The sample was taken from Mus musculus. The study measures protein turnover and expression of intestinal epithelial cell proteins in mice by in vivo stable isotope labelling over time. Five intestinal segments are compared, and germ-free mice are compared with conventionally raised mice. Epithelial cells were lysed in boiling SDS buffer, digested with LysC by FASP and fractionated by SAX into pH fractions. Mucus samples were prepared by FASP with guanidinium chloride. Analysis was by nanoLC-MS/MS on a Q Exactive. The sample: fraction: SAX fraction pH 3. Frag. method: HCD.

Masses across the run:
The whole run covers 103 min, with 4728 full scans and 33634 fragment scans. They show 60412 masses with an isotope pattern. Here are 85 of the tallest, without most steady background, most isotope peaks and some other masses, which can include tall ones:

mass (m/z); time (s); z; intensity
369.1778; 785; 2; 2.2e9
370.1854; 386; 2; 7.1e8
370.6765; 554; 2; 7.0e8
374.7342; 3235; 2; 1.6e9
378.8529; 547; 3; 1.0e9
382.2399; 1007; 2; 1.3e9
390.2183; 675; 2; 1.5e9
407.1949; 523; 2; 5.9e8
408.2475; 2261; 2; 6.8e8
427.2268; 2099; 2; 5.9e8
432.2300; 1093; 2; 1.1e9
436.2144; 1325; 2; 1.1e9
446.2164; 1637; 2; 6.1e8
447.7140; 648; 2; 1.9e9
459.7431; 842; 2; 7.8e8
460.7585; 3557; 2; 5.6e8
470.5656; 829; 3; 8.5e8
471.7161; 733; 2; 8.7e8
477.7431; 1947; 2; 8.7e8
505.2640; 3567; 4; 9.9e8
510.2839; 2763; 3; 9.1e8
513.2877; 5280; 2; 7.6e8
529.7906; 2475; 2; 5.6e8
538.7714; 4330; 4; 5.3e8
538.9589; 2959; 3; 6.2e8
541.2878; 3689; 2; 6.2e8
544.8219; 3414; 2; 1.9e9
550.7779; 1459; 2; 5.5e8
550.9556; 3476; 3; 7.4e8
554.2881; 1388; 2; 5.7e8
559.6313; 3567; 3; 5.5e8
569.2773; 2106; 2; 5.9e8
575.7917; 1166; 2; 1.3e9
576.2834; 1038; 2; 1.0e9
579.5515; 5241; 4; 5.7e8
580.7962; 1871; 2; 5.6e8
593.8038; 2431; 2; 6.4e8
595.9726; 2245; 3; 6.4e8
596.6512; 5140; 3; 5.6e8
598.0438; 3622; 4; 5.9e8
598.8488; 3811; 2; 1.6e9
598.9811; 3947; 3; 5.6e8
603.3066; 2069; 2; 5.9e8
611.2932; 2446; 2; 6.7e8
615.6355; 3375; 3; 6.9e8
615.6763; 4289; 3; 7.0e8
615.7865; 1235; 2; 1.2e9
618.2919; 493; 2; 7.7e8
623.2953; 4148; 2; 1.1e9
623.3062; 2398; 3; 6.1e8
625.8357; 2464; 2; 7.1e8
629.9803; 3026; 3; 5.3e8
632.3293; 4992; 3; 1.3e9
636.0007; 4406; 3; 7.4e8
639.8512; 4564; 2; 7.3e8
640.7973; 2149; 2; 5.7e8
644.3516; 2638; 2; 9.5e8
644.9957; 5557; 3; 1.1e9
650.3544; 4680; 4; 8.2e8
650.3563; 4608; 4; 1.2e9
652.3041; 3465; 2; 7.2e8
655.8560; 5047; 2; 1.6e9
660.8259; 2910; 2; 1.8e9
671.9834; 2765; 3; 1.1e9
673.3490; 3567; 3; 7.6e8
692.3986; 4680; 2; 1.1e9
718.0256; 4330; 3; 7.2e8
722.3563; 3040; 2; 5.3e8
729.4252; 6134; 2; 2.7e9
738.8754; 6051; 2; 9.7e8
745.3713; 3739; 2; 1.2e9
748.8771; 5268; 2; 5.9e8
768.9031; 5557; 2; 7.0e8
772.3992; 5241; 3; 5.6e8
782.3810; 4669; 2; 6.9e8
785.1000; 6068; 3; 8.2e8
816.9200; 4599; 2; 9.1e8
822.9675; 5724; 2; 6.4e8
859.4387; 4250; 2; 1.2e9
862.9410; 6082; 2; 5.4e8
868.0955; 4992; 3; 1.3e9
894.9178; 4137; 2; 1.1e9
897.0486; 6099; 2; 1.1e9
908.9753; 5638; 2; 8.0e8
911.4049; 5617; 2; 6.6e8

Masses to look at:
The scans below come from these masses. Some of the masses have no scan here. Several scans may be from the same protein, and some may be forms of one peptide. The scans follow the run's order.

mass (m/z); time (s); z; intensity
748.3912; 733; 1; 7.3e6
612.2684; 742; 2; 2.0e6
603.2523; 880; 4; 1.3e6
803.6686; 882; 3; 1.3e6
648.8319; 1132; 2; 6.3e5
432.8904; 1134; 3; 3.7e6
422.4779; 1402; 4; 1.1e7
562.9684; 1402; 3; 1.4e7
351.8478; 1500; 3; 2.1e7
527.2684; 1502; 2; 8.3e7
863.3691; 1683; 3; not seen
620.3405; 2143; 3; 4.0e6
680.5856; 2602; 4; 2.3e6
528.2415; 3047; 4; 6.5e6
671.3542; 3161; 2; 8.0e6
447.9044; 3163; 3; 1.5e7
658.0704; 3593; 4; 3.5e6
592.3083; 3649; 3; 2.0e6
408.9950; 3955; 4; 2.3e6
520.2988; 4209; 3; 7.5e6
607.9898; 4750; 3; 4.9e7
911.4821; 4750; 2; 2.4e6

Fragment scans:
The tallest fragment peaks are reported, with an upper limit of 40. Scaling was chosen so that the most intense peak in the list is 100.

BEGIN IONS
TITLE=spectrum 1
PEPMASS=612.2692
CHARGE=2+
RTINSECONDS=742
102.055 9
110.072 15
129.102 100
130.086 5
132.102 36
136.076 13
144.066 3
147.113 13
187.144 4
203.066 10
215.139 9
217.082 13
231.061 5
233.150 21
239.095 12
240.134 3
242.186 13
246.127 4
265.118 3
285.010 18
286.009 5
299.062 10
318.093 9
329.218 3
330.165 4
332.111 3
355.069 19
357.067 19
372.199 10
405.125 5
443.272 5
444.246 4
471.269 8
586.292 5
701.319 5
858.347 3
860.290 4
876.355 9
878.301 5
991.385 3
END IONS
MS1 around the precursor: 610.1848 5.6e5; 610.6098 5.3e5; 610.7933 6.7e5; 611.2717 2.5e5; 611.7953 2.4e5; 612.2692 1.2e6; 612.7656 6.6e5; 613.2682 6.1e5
Fragment annotation:
132.102: y1 +L
233.150: y2 +T
242.186: b2 +LK
329.218: b3 +S
444.246: b4 +D
876.355: b8
991.385: b9 +D
215.139: y2-H2O
330.165: y3-H2O
858.347: b8-H2O
318.093: int. SDD
332.111: int. DDT
405.125: int. SDDS
Match: LKSDDSDDDTL
Certainty: very strong
Other contenders: none found

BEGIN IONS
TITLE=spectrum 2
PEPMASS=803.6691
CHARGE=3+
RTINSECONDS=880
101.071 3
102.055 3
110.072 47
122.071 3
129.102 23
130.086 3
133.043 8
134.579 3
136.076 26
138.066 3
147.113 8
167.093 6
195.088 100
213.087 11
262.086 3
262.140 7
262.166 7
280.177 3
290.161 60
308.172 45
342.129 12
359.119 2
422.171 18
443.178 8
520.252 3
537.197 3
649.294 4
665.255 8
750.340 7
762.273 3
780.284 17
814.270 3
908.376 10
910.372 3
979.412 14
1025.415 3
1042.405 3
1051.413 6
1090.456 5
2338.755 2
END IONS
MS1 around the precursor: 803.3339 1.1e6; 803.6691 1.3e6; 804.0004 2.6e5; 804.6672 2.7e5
Fragment annotation:
147.113: y1 +K
262.140: y2 +D
422.171: y3 +C[Carbamidomethyl]
537.197: y4 +D
665.255: y5 +Q
780.284: y6 +D
908.376: y7 +K
979.412: y8 +A
195.088: b2 +HG
308.172: b3 +I
520.252: b5 +PD
649.294: b6 +E
750.340: b7 +T
910.372: b8 +C[Carbamidomethyl]
129.102: y1-H2O
130.086: y1-NH3
762.273: y6-H2O
1090.456: y9-NH3
1042.405: y17-NH3 2+
290.161: b3-H2O
167.093: a2
280.177: a3
213.087: int. PD
262.086: int. TC[Carbamidomethyl]
342.129: int. PDE
359.119: int. DQD
443.178: int. PDET
101.071: imm. Q
102.055: imm. E
110.072: imm. H
133.043: imm. C(cam)
136.076: imm. Y
Match: HGIPDETC[Carbamidomethyl]NNYQAKDQDC[Carbamidomethyl]DK picked at isotope +1
Certainty: moderate
Other contenders: HGIPDETC[Carbamidomethyl]N[Deamidated]NYQAKDQDC[Carbamidomethyl]DK [very weak]
A deamidated peptide is hard to tell from a heavier isotope of the unmodified one.

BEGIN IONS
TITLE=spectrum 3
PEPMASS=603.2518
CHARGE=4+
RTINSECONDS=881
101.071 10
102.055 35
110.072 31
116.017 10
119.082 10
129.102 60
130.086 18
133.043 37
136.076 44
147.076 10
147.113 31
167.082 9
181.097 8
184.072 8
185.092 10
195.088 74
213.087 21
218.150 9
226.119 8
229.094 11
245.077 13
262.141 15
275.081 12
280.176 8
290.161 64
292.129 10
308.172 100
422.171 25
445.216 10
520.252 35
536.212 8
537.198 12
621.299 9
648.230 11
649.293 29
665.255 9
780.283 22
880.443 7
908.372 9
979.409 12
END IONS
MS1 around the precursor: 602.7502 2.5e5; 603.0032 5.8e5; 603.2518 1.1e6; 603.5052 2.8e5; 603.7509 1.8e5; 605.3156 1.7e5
Fragment annotation:
147.113: y1 +K
262.141: y2 +D
422.171: y3 +C[Carbamidomethyl]
537.198: y4 +D
665.255: y5 +Q
780.283: y6 +D
908.372: y7 +K
979.409: y8 +A
195.088: b2 +HG
308.172: b3 +I
520.252: b5 +PD
649.293: b6 +E
129.102: y1-H2O
130.086: y1-NH3
648.230: y5-NH3
290.161: b3-H2O
280.176: a3
621.299: a6
185.092: int. PD-CO
213.087: int. PD
229.094: int. NN
245.077: int. DE
275.081: int. C[Carbamidomethyl]N
292.129: int. YQ
101.071: imm. Q
102.055: imm. E
110.072: imm. H
133.043: imm. C(cam)
136.076: imm. Y
Match: HGIPDETC[Carbamidomethyl]NNYQAKDQDC[Carbamidomethyl]DK picked at isotope +2
Certainty: weak
Other contenders: HGIPDETC[Carbamidomethyl]NN[Deamidated]YQAKDQDC[Carbamidomethyl]DK picked at isotope +1 [very weak]; HGIPDETC[Carbamidomethyl]N[Deamidated]NYQAKDQDC[Carbamidomethyl]DK picked at isotope +1 [very weak]; HGIPDETC[Carbamidomethyl]NNYQ[Deamidated]AKDQDC[Carbamidomethyl]DK picked at isotope +1 [very weak]
A deamidated peptide is hard to tell from a heavier isotope of the unmodified one.

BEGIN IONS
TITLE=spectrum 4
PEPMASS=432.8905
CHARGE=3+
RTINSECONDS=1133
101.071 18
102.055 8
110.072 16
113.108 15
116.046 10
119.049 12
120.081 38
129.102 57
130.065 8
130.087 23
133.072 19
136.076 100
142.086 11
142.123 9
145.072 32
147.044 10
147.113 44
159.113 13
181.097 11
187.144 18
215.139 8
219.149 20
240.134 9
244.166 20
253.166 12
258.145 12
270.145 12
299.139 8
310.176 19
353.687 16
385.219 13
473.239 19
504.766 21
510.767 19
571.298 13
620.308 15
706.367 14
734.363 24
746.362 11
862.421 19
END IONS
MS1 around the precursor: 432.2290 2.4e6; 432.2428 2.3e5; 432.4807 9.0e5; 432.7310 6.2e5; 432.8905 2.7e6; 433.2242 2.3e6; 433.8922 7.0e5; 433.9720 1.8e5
Fragment annotation:
147.113: y1 +K
620.308: y5
504.766: y8 2+ +KPY
145.072: b2 2+ +KC[Carbamidomethyl]
734.363: b6
862.421: b7 +Q
129.102: y1-H2O
130.087: y1-NH3
706.367: a6
101.071: imm. Q
136.076: imm. Y
Match: KC[Carbamidomethyl]KPYGQKC[Carbamidomethyl]K
Certainty: very strong
Other contenders: none found

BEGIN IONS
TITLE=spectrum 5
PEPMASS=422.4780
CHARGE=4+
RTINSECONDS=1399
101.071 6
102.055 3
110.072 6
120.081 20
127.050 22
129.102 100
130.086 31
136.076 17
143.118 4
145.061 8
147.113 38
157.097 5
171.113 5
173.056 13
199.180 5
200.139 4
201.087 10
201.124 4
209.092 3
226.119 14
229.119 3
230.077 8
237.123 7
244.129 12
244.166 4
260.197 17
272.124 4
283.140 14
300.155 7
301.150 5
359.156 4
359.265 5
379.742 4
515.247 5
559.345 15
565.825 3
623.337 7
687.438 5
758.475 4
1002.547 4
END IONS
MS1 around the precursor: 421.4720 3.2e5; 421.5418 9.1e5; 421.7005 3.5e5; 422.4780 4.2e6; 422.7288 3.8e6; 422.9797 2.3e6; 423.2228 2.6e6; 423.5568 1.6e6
Fragment annotation:
147.113: y1 +K
260.197: y2 +L
359.265: y3 +V
559.345: y5 +AE
687.438: y6 +K
758.475: y7 +A
379.742: y7 2+
1002.547: y9 +DE
565.825: y10 2+ +K
623.337: y11 2+ +D
171.113: b2 +LG
129.102: y1-H2O
130.086: y1-NH3
143.118: a2
230.077: int. GDG
272.124: int. DGV
300.155: int. AEV
359.156: int. DKD
102.055: imm. E
Match: LGDGVDKDEAKAEVLK
Certainty: very strong
Other contenders: none found

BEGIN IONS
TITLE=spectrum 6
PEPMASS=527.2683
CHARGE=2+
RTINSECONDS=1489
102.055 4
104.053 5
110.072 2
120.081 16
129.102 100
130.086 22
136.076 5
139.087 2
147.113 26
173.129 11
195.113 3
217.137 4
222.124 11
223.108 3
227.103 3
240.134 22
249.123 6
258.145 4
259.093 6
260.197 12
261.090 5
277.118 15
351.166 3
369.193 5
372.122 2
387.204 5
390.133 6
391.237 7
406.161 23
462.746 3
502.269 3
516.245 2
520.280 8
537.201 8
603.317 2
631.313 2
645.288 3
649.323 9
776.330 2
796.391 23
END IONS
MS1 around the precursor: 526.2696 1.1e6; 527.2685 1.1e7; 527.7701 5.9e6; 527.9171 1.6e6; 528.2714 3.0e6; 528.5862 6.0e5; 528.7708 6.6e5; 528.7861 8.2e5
Fragment annotation:
147.113: y1 +K
260.197: y2 +I
391.237: y3 +M
520.280: y4 +E
649.323: y5 +E
796.391: y6 +F
462.746: y7 2+ +K
258.145: b2 +EK
129.102: y1-H2O
130.086: y1-NH3
502.269: y4-H2O
631.313: y5-H2O
240.134: b2-H2O
387.204: b3-H2O
516.245: b4-H2O
645.288: b5-H2O
776.330: b6-H2O
102.055: a1
249.123: int. FE-CO
259.093: int. EE
261.090: int. EM
277.118: int. FE
372.122: int. EEM-H2O
390.133: int. EEM
406.161: int. FEE
537.201: int. FEEM
104.053: imm. M
120.081: imm. F
Match: EKFEEMIK
Certainty: very strong
Other contenders: none found

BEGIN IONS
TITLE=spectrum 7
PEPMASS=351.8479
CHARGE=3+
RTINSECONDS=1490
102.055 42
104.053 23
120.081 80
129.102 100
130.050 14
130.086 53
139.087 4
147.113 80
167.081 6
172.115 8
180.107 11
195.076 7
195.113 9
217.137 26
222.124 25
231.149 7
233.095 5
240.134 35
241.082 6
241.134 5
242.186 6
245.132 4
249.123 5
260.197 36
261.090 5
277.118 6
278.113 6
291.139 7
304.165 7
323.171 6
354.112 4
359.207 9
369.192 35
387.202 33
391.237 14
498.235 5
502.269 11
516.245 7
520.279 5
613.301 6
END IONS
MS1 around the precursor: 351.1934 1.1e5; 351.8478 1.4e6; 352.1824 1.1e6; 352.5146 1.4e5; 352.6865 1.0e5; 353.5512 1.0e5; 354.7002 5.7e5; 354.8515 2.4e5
Same neutral mass as scan 6, in a different charge state and at about the same time. Shared peaks include that scan's y1, y2, y3 and y4.
Fragment annotation:
147.113: y1 +K
260.197: y2 +I
391.237: y3 +M
520.279: y4 +E
129.102: y1-H2O
130.086: y1-NH3
242.186: y2-H2O
502.269: y4-H2O
240.134: b2-H2O
387.202: b3-H2O
516.245: b4-H2O
102.055: a1
217.137: int. MI-CO
233.095: int. EM-CO
245.132: int. MI
249.123: int. FE-CO
261.090: int. EM
277.118: int. FE
104.053: imm. M
120.081: imm. F
Match: EKFEEMIK
Certainty: very strong
Other contenders: none found

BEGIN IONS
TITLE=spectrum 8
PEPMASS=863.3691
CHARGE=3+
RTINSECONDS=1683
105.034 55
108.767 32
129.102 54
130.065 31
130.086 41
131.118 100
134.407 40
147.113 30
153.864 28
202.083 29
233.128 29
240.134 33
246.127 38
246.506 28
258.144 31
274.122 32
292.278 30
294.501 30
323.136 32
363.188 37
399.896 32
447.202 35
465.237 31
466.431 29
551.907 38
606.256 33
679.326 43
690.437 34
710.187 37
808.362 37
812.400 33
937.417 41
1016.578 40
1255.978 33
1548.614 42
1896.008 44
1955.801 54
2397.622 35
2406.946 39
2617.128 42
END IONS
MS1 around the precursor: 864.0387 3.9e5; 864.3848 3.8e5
Fragment annotation:
147.113: y1 +K
363.188: y3 +SE
679.326: y7
808.362: y8 +E
937.417: y9 +E
274.122: b2 +IC[Carbamidomethyl]
129.102: y1-H2O
130.086: y1-NH3
258.144: y2-H2O
246.127: a2
202.083: int. GSG
Match: IC[Carbamidomethyl]GSGLNSDMMENNKEEGASTSEK
Certainty: strong
Other contenders: none found

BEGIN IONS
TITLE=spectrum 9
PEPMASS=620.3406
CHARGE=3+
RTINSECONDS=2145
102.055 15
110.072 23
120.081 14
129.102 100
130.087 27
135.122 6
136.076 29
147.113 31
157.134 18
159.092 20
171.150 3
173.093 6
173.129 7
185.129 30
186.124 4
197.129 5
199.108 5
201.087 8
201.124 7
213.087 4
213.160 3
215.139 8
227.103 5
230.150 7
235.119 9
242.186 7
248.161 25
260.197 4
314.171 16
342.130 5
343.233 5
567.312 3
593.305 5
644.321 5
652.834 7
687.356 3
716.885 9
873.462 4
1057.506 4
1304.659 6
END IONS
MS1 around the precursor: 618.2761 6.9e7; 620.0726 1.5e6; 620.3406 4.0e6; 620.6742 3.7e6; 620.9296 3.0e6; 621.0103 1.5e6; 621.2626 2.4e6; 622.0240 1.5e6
Fragment annotation:
147.113: y1 +K
248.161: y2 +T
1304.659: y11
652.834: y11 2+
716.885: y12 2+ +K
873.462: y15 2+ +AEL
185.129: b2 +LA
314.171: b3 +E
129.102: y1-H2O
130.087: y1-NH3
230.150: y2-H2O
644.321: y11-NH3 2+
157.134: a2
102.055: imm. E
Match: LAELKQEC[Carbamidomethyl]LARGLETK
Certainty: strong
Other contenders: none found

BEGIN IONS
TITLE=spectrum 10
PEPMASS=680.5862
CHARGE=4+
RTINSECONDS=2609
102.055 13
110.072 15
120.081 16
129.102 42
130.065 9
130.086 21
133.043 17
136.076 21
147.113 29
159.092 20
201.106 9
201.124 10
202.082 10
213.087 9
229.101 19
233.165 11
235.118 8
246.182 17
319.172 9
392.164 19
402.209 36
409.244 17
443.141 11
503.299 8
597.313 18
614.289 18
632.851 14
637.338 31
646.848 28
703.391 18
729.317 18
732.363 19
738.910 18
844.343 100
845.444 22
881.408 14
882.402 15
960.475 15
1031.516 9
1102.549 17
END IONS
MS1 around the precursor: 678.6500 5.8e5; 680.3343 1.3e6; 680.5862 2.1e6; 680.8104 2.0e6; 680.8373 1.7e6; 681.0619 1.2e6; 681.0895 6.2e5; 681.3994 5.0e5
Fragment annotation:
147.113: y1 +K
246.182: y2 +V
409.244: y3 +Y
637.338: y5 +PM
319.172: y5 2+
881.408: y7 +DE
597.313: b10 2+
646.848: b11 2+ +V
703.391: b12 2+ +L
738.910: b13 2+ +A
129.102: y1-H2O
130.086: y1-NH3
392.164: int. PMY
102.055: imm. E
110.072: imm. H
133.043: imm. C(cam)
136.076: imm. Y
Match: ALDKRQAHLC[Carbamidomethyl]VLASNC[Carbamidomethyl]DEPMYVK picked at isotope +1
Certainty: strong
Other contenders: none found

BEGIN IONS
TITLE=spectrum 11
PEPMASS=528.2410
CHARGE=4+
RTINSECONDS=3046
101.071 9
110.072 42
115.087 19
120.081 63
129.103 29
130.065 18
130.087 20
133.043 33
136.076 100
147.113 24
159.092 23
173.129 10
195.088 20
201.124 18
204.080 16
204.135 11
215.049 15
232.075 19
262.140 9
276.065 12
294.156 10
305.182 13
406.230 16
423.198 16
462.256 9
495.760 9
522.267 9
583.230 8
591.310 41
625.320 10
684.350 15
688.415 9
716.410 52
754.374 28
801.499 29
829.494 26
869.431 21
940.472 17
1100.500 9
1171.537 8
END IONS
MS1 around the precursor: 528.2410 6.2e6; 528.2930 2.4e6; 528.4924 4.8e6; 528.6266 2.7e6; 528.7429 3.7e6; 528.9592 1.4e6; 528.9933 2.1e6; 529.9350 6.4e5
Fragment annotation:
147.113: y1 +K
684.350: y5
869.431: y7 +NA
940.472: y8 +A
1100.500: y9 +C[Carbamidomethyl]
1171.537: y10 +A
232.075: b2 +AC[Carbamidomethyl]
129.103: y1-H2O
130.087: y1-NH3
204.080: a2
294.156: int. GHV
423.198: int. DLGH
110.072: imm. H
133.043: imm. C(cam)
136.076: imm. Y
159.092: imm. W
Match: AC[Carbamidomethyl]DLGHVWAC[Carbamidomethyl]ANASRMYK
Certainty: strong
Other contenders: none found
Probable co-eluting peptide: LREIFGLYGQTTGK (3+), giving y2 204.135, y3 305.182, y4 406.230, y6 591.310, b6 716.410, y7 754.374, b7 829.494

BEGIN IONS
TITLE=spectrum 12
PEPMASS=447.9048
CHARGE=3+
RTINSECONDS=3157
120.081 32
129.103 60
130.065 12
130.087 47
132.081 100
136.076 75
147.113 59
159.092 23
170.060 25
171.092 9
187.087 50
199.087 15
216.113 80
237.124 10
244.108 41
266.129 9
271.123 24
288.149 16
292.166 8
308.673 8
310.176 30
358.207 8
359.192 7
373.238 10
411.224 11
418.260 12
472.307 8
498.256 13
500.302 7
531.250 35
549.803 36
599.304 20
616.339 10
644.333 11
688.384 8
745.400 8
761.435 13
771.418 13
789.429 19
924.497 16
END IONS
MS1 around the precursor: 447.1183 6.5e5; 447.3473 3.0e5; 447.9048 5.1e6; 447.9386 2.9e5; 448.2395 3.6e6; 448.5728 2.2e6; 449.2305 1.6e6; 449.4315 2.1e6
Fragment annotation:
147.113: y1 +K
310.176: y2 +Y
411.224: y3 +T
498.256: y4 +S
599.304: y5 +T
549.803: y9 2+
244.108: b2 +GW
531.250: b4 +MR
266.129: b4 2+
644.333: b5 +I
129.103: y1-H2O
130.087: y1-NH3
292.166: y2-H2O
216.113: a2
616.339: a5
288.149: int. MR
500.302: int. MRIV
136.076: imm. Y
159.092: imm. W
Match: GWMRIVTSTYK
Certainty: very strong
Other contenders: none found

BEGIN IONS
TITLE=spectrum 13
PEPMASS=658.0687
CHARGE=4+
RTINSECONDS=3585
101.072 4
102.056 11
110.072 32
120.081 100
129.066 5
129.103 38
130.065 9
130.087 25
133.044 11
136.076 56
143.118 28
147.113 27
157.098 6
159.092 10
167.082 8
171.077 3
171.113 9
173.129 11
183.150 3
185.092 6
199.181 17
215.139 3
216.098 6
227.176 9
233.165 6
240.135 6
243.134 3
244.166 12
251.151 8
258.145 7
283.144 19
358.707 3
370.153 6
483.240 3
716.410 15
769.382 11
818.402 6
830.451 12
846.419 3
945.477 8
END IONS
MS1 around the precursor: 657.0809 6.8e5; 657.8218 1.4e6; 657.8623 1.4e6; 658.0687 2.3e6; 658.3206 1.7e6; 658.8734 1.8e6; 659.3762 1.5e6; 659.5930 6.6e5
Fragment annotation:
147.113: y1 +K
716.410: y6
358.707: y6 2+
830.451: y7 +N
945.477: y8 +D
129.103: y1-H2O
130.087: y1-NH3
283.144: a2
215.139: int. LT
216.098: int. NT
251.151: int. HL
370.153: int. TMH
483.240: int. TMHL
101.072: imm. Q
110.072: imm. H
120.081: imm. F
133.044: imm. C(cam)
136.076: imm. Y
Match: FYTMHLTTLC[Carbamidomethyl]NTSLDNPTQRSK picked at isotope +1
Certainty: weak
Other contenders: none found

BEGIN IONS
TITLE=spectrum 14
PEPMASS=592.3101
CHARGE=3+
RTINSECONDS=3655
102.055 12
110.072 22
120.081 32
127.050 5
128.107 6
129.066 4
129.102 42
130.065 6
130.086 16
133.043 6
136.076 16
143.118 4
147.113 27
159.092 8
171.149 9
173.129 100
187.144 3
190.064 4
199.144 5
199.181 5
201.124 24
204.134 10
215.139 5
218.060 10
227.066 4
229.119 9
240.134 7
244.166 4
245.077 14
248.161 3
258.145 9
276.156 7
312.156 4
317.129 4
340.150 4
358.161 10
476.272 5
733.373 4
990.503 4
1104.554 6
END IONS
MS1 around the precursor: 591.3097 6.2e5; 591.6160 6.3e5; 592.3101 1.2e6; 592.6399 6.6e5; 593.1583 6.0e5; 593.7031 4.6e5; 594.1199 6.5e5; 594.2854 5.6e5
Fragment annotation:
147.113: y1 +K
276.156: y2 +E
476.272: y4 +SL
733.373: y6 +QE
990.503: y8 +EK
1104.554: y9 +N
201.124: b2 +SL
129.102: y1-H2O
130.086: y1-NH3
258.145: y2-H2O
312.156: b3-H2O
173.129: a2
227.066: int. ED-H2O
229.119: int. DL
245.077: int. ED
340.150: int. LED-H2O
358.161: int. LED
102.055: imm. E
Match: SLEDLLNEKQESLEK
Certainty: very strong
Other contenders: none found

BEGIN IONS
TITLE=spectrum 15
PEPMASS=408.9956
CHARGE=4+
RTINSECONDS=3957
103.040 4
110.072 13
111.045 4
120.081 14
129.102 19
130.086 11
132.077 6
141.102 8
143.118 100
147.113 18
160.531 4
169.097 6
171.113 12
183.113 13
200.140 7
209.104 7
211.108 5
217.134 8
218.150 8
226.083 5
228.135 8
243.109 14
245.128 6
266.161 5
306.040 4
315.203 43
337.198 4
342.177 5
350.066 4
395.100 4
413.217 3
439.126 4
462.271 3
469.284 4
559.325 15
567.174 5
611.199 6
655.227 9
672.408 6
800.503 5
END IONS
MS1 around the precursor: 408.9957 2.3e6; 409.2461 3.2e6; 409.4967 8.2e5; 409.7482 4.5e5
Fragment annotation:
147.113: y1 +K
218.150: y2 +A
315.203: y3 +P
462.271: y4 +F
559.325: y5 +P
672.408: y6 +L
800.503: y7 +K
469.284: y8 2+ +H
171.113: b2 +GI
129.102: y1-H2O
130.086: y1-NH3
200.140: y2-H2O
143.118: a2
141.102: int. PA-CO
169.097: int. PA
209.104: int. AH
217.134: int. PF-CO
228.135: int. LN
243.109: int. NQ
245.128: int. PF
266.161: int. HK
337.198: int. AHK
342.177: int. NQV
413.217: int. NQVA
110.072: imm. H
120.081: imm. F
Match: GILNQVAHKLPFPAK
Certainty: very strong
Other contenders: none found

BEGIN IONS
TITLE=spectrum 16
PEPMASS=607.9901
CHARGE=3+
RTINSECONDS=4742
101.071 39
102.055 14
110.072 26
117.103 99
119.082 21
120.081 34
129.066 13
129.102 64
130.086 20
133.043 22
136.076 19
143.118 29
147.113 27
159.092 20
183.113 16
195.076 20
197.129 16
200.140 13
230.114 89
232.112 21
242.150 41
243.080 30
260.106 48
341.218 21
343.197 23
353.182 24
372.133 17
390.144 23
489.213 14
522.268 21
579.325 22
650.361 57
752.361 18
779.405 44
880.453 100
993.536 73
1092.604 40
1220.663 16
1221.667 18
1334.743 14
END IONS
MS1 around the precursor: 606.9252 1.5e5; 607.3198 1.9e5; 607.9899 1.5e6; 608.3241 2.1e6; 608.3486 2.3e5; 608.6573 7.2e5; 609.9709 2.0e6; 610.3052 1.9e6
Fragment annotation:
147.113: y1 +K
579.325: y4 +FRE
650.361: y5 +A
779.405: y6 +E
880.453: y7 +T
993.536: y8 +L
1092.604: y9 +V
1220.663: y10 +Q
260.106: b2 +VC[Carbamidomethyl]
489.213: b4 +TQ
129.102: y1-H2O
130.086: y1-NH3
232.112: a2
230.114: int. TQ
242.150: int. QL
341.218: int. LQV
343.197: int. TQL
372.133: int. C[Carbamidomethyl]TQ-H2O
390.144: int. C[Carbamidomethyl]TQ
101.071: imm. Q
102.055: imm. E
120.081: imm. F
133.043: imm. C(cam)
1221.667: y10 isotope
Match: VC[Carbamidomethyl]TQLQVLTEAFREK
Certainty: very strong
Other contenders: none found

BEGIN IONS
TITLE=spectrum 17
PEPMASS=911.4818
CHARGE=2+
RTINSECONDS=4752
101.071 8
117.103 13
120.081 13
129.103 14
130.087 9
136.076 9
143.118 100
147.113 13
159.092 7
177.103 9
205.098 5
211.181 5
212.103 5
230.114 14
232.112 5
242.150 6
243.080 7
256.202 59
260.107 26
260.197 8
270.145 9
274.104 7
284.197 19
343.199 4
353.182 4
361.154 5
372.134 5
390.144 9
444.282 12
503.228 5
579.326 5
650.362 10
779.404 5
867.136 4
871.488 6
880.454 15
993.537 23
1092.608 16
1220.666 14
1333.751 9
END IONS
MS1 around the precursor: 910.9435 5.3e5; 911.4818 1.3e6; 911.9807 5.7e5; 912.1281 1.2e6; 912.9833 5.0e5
Same neutral mass as scan 16, in a different charge state and at about the same time. Shared peaks include scan 16's y1, y4, y5, y6, y7, y8, y9 and y10.
Fragment annotation:
147.113: y1 +K
579.326: y4 +FRE
650.362: y5 +A
779.404: y6 +E
880.454: y7 +T
993.537: y8 +L
1092.608: y9 +V
1220.666: y10 +Q
1333.751: y11 +L
260.107: b2 +VC[Carbamidomethyl]
361.154: b3 +T
129.103: y1-H2O
130.087: y1-NH3
232.112: a2
343.199: int. TQL
372.134: int. C[Carbamidomethyl]TQ-H2O
390.144: int. C[Carbamidomethyl]TQ
503.228: int. C[Carbamidomethyl]TQL
101.071: imm. Q
120.081: imm. F
Match: VC[Carbamidomethyl]TQLQVLTEAFREK
Certainty: very strong
Other contenders: none found

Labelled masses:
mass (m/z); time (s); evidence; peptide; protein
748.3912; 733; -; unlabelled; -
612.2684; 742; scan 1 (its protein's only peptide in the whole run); LKSDDSDDDTL; Slc35a5 (rests on one peptide)
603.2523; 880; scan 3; HGIPDETC[Carbamidomethyl]NNYQAKDQDC[Carbamidomethyl]DK picked at isotope +2 (uncertain); Ctsz
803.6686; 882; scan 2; HGIPDETC[Carbamidomethyl]NNYQAKDQDC[Carbamidomethyl]DK picked at isotope +1 (uncertain); Ctsz
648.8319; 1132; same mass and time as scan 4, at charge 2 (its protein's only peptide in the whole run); KC[Carbamidomethyl]KPYGQKC[Carbamidomethyl]K; U-theraphotoxin-Pv9a (A0A9Y0AWK4) (rests on one peptide)
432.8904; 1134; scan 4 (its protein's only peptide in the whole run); KC[Carbamidomethyl]KPYGQKC[Carbamidomethyl]K; U-theraphotoxin-Pv9a (A0A9Y0AWK4) (rests on one peptide)
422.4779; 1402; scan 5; LGDGVDKDEAKAEVLK; Coa7
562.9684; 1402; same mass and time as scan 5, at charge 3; LGDGVDKDEAKAEVLK; Coa7
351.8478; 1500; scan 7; EKFEEMIK; Cct5
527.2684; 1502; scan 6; EKFEEMIK; Cct5
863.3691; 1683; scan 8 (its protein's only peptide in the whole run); IC[Carbamidomethyl]GSGLNSDMMENNKEEGASTSEK; Atrx (rests on one peptide)
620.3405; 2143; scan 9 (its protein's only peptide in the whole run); LAELKQEC[Carbamidomethyl]LARGLETK; Sarnp (rests on one peptide)
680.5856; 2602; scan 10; ALDKRQAHLC[Carbamidomethyl]VLASNC[Carbamidomethyl]DEPMYVK picked at isotope +1; Rps12
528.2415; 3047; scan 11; AC[Carbamidomethyl]DLGHVWAC[Carbamidomethyl]ANASRMYK; Coa7
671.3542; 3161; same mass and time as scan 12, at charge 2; GWMRIVTSTYK; Ctsz
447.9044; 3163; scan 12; GWMRIVTSTYK; Ctsz
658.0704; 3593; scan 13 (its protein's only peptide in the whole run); FYTMHLTTLC[Carbamidomethyl]NTSLDNPTQRSK picked at isotope +1 (uncertain); Atpaf2, if the peptide is right (rests on one peptide)
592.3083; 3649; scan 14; SLEDLLNEKQESLEK; Mtus1
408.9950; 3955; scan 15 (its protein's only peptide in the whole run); GILNQVAHKLPFPAK; Mrpl16 (rests on one peptide)
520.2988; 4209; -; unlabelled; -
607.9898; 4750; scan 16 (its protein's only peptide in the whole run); VC[Carbamidomethyl]TQLQVLTEAFREK; Pef1 (rests on one peptide)
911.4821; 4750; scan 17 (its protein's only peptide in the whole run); VC[Carbamidomethyl]TQLQVLTEAFREK; Pef1 (rests on one peptide)

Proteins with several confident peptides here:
- Scans 2, 3 and 12: 2 peptides of Cathepsin Z (Ctsz, Q9WUU7). These scans cover residues 149-168 and 274-284 of its 306 residues.
- Scans 5 and 11: 2 peptides of Cytochrome c oxidase assembly factor 7 (Coa7, Q921H9). These scans cover residues 178-211 of its 231 residues.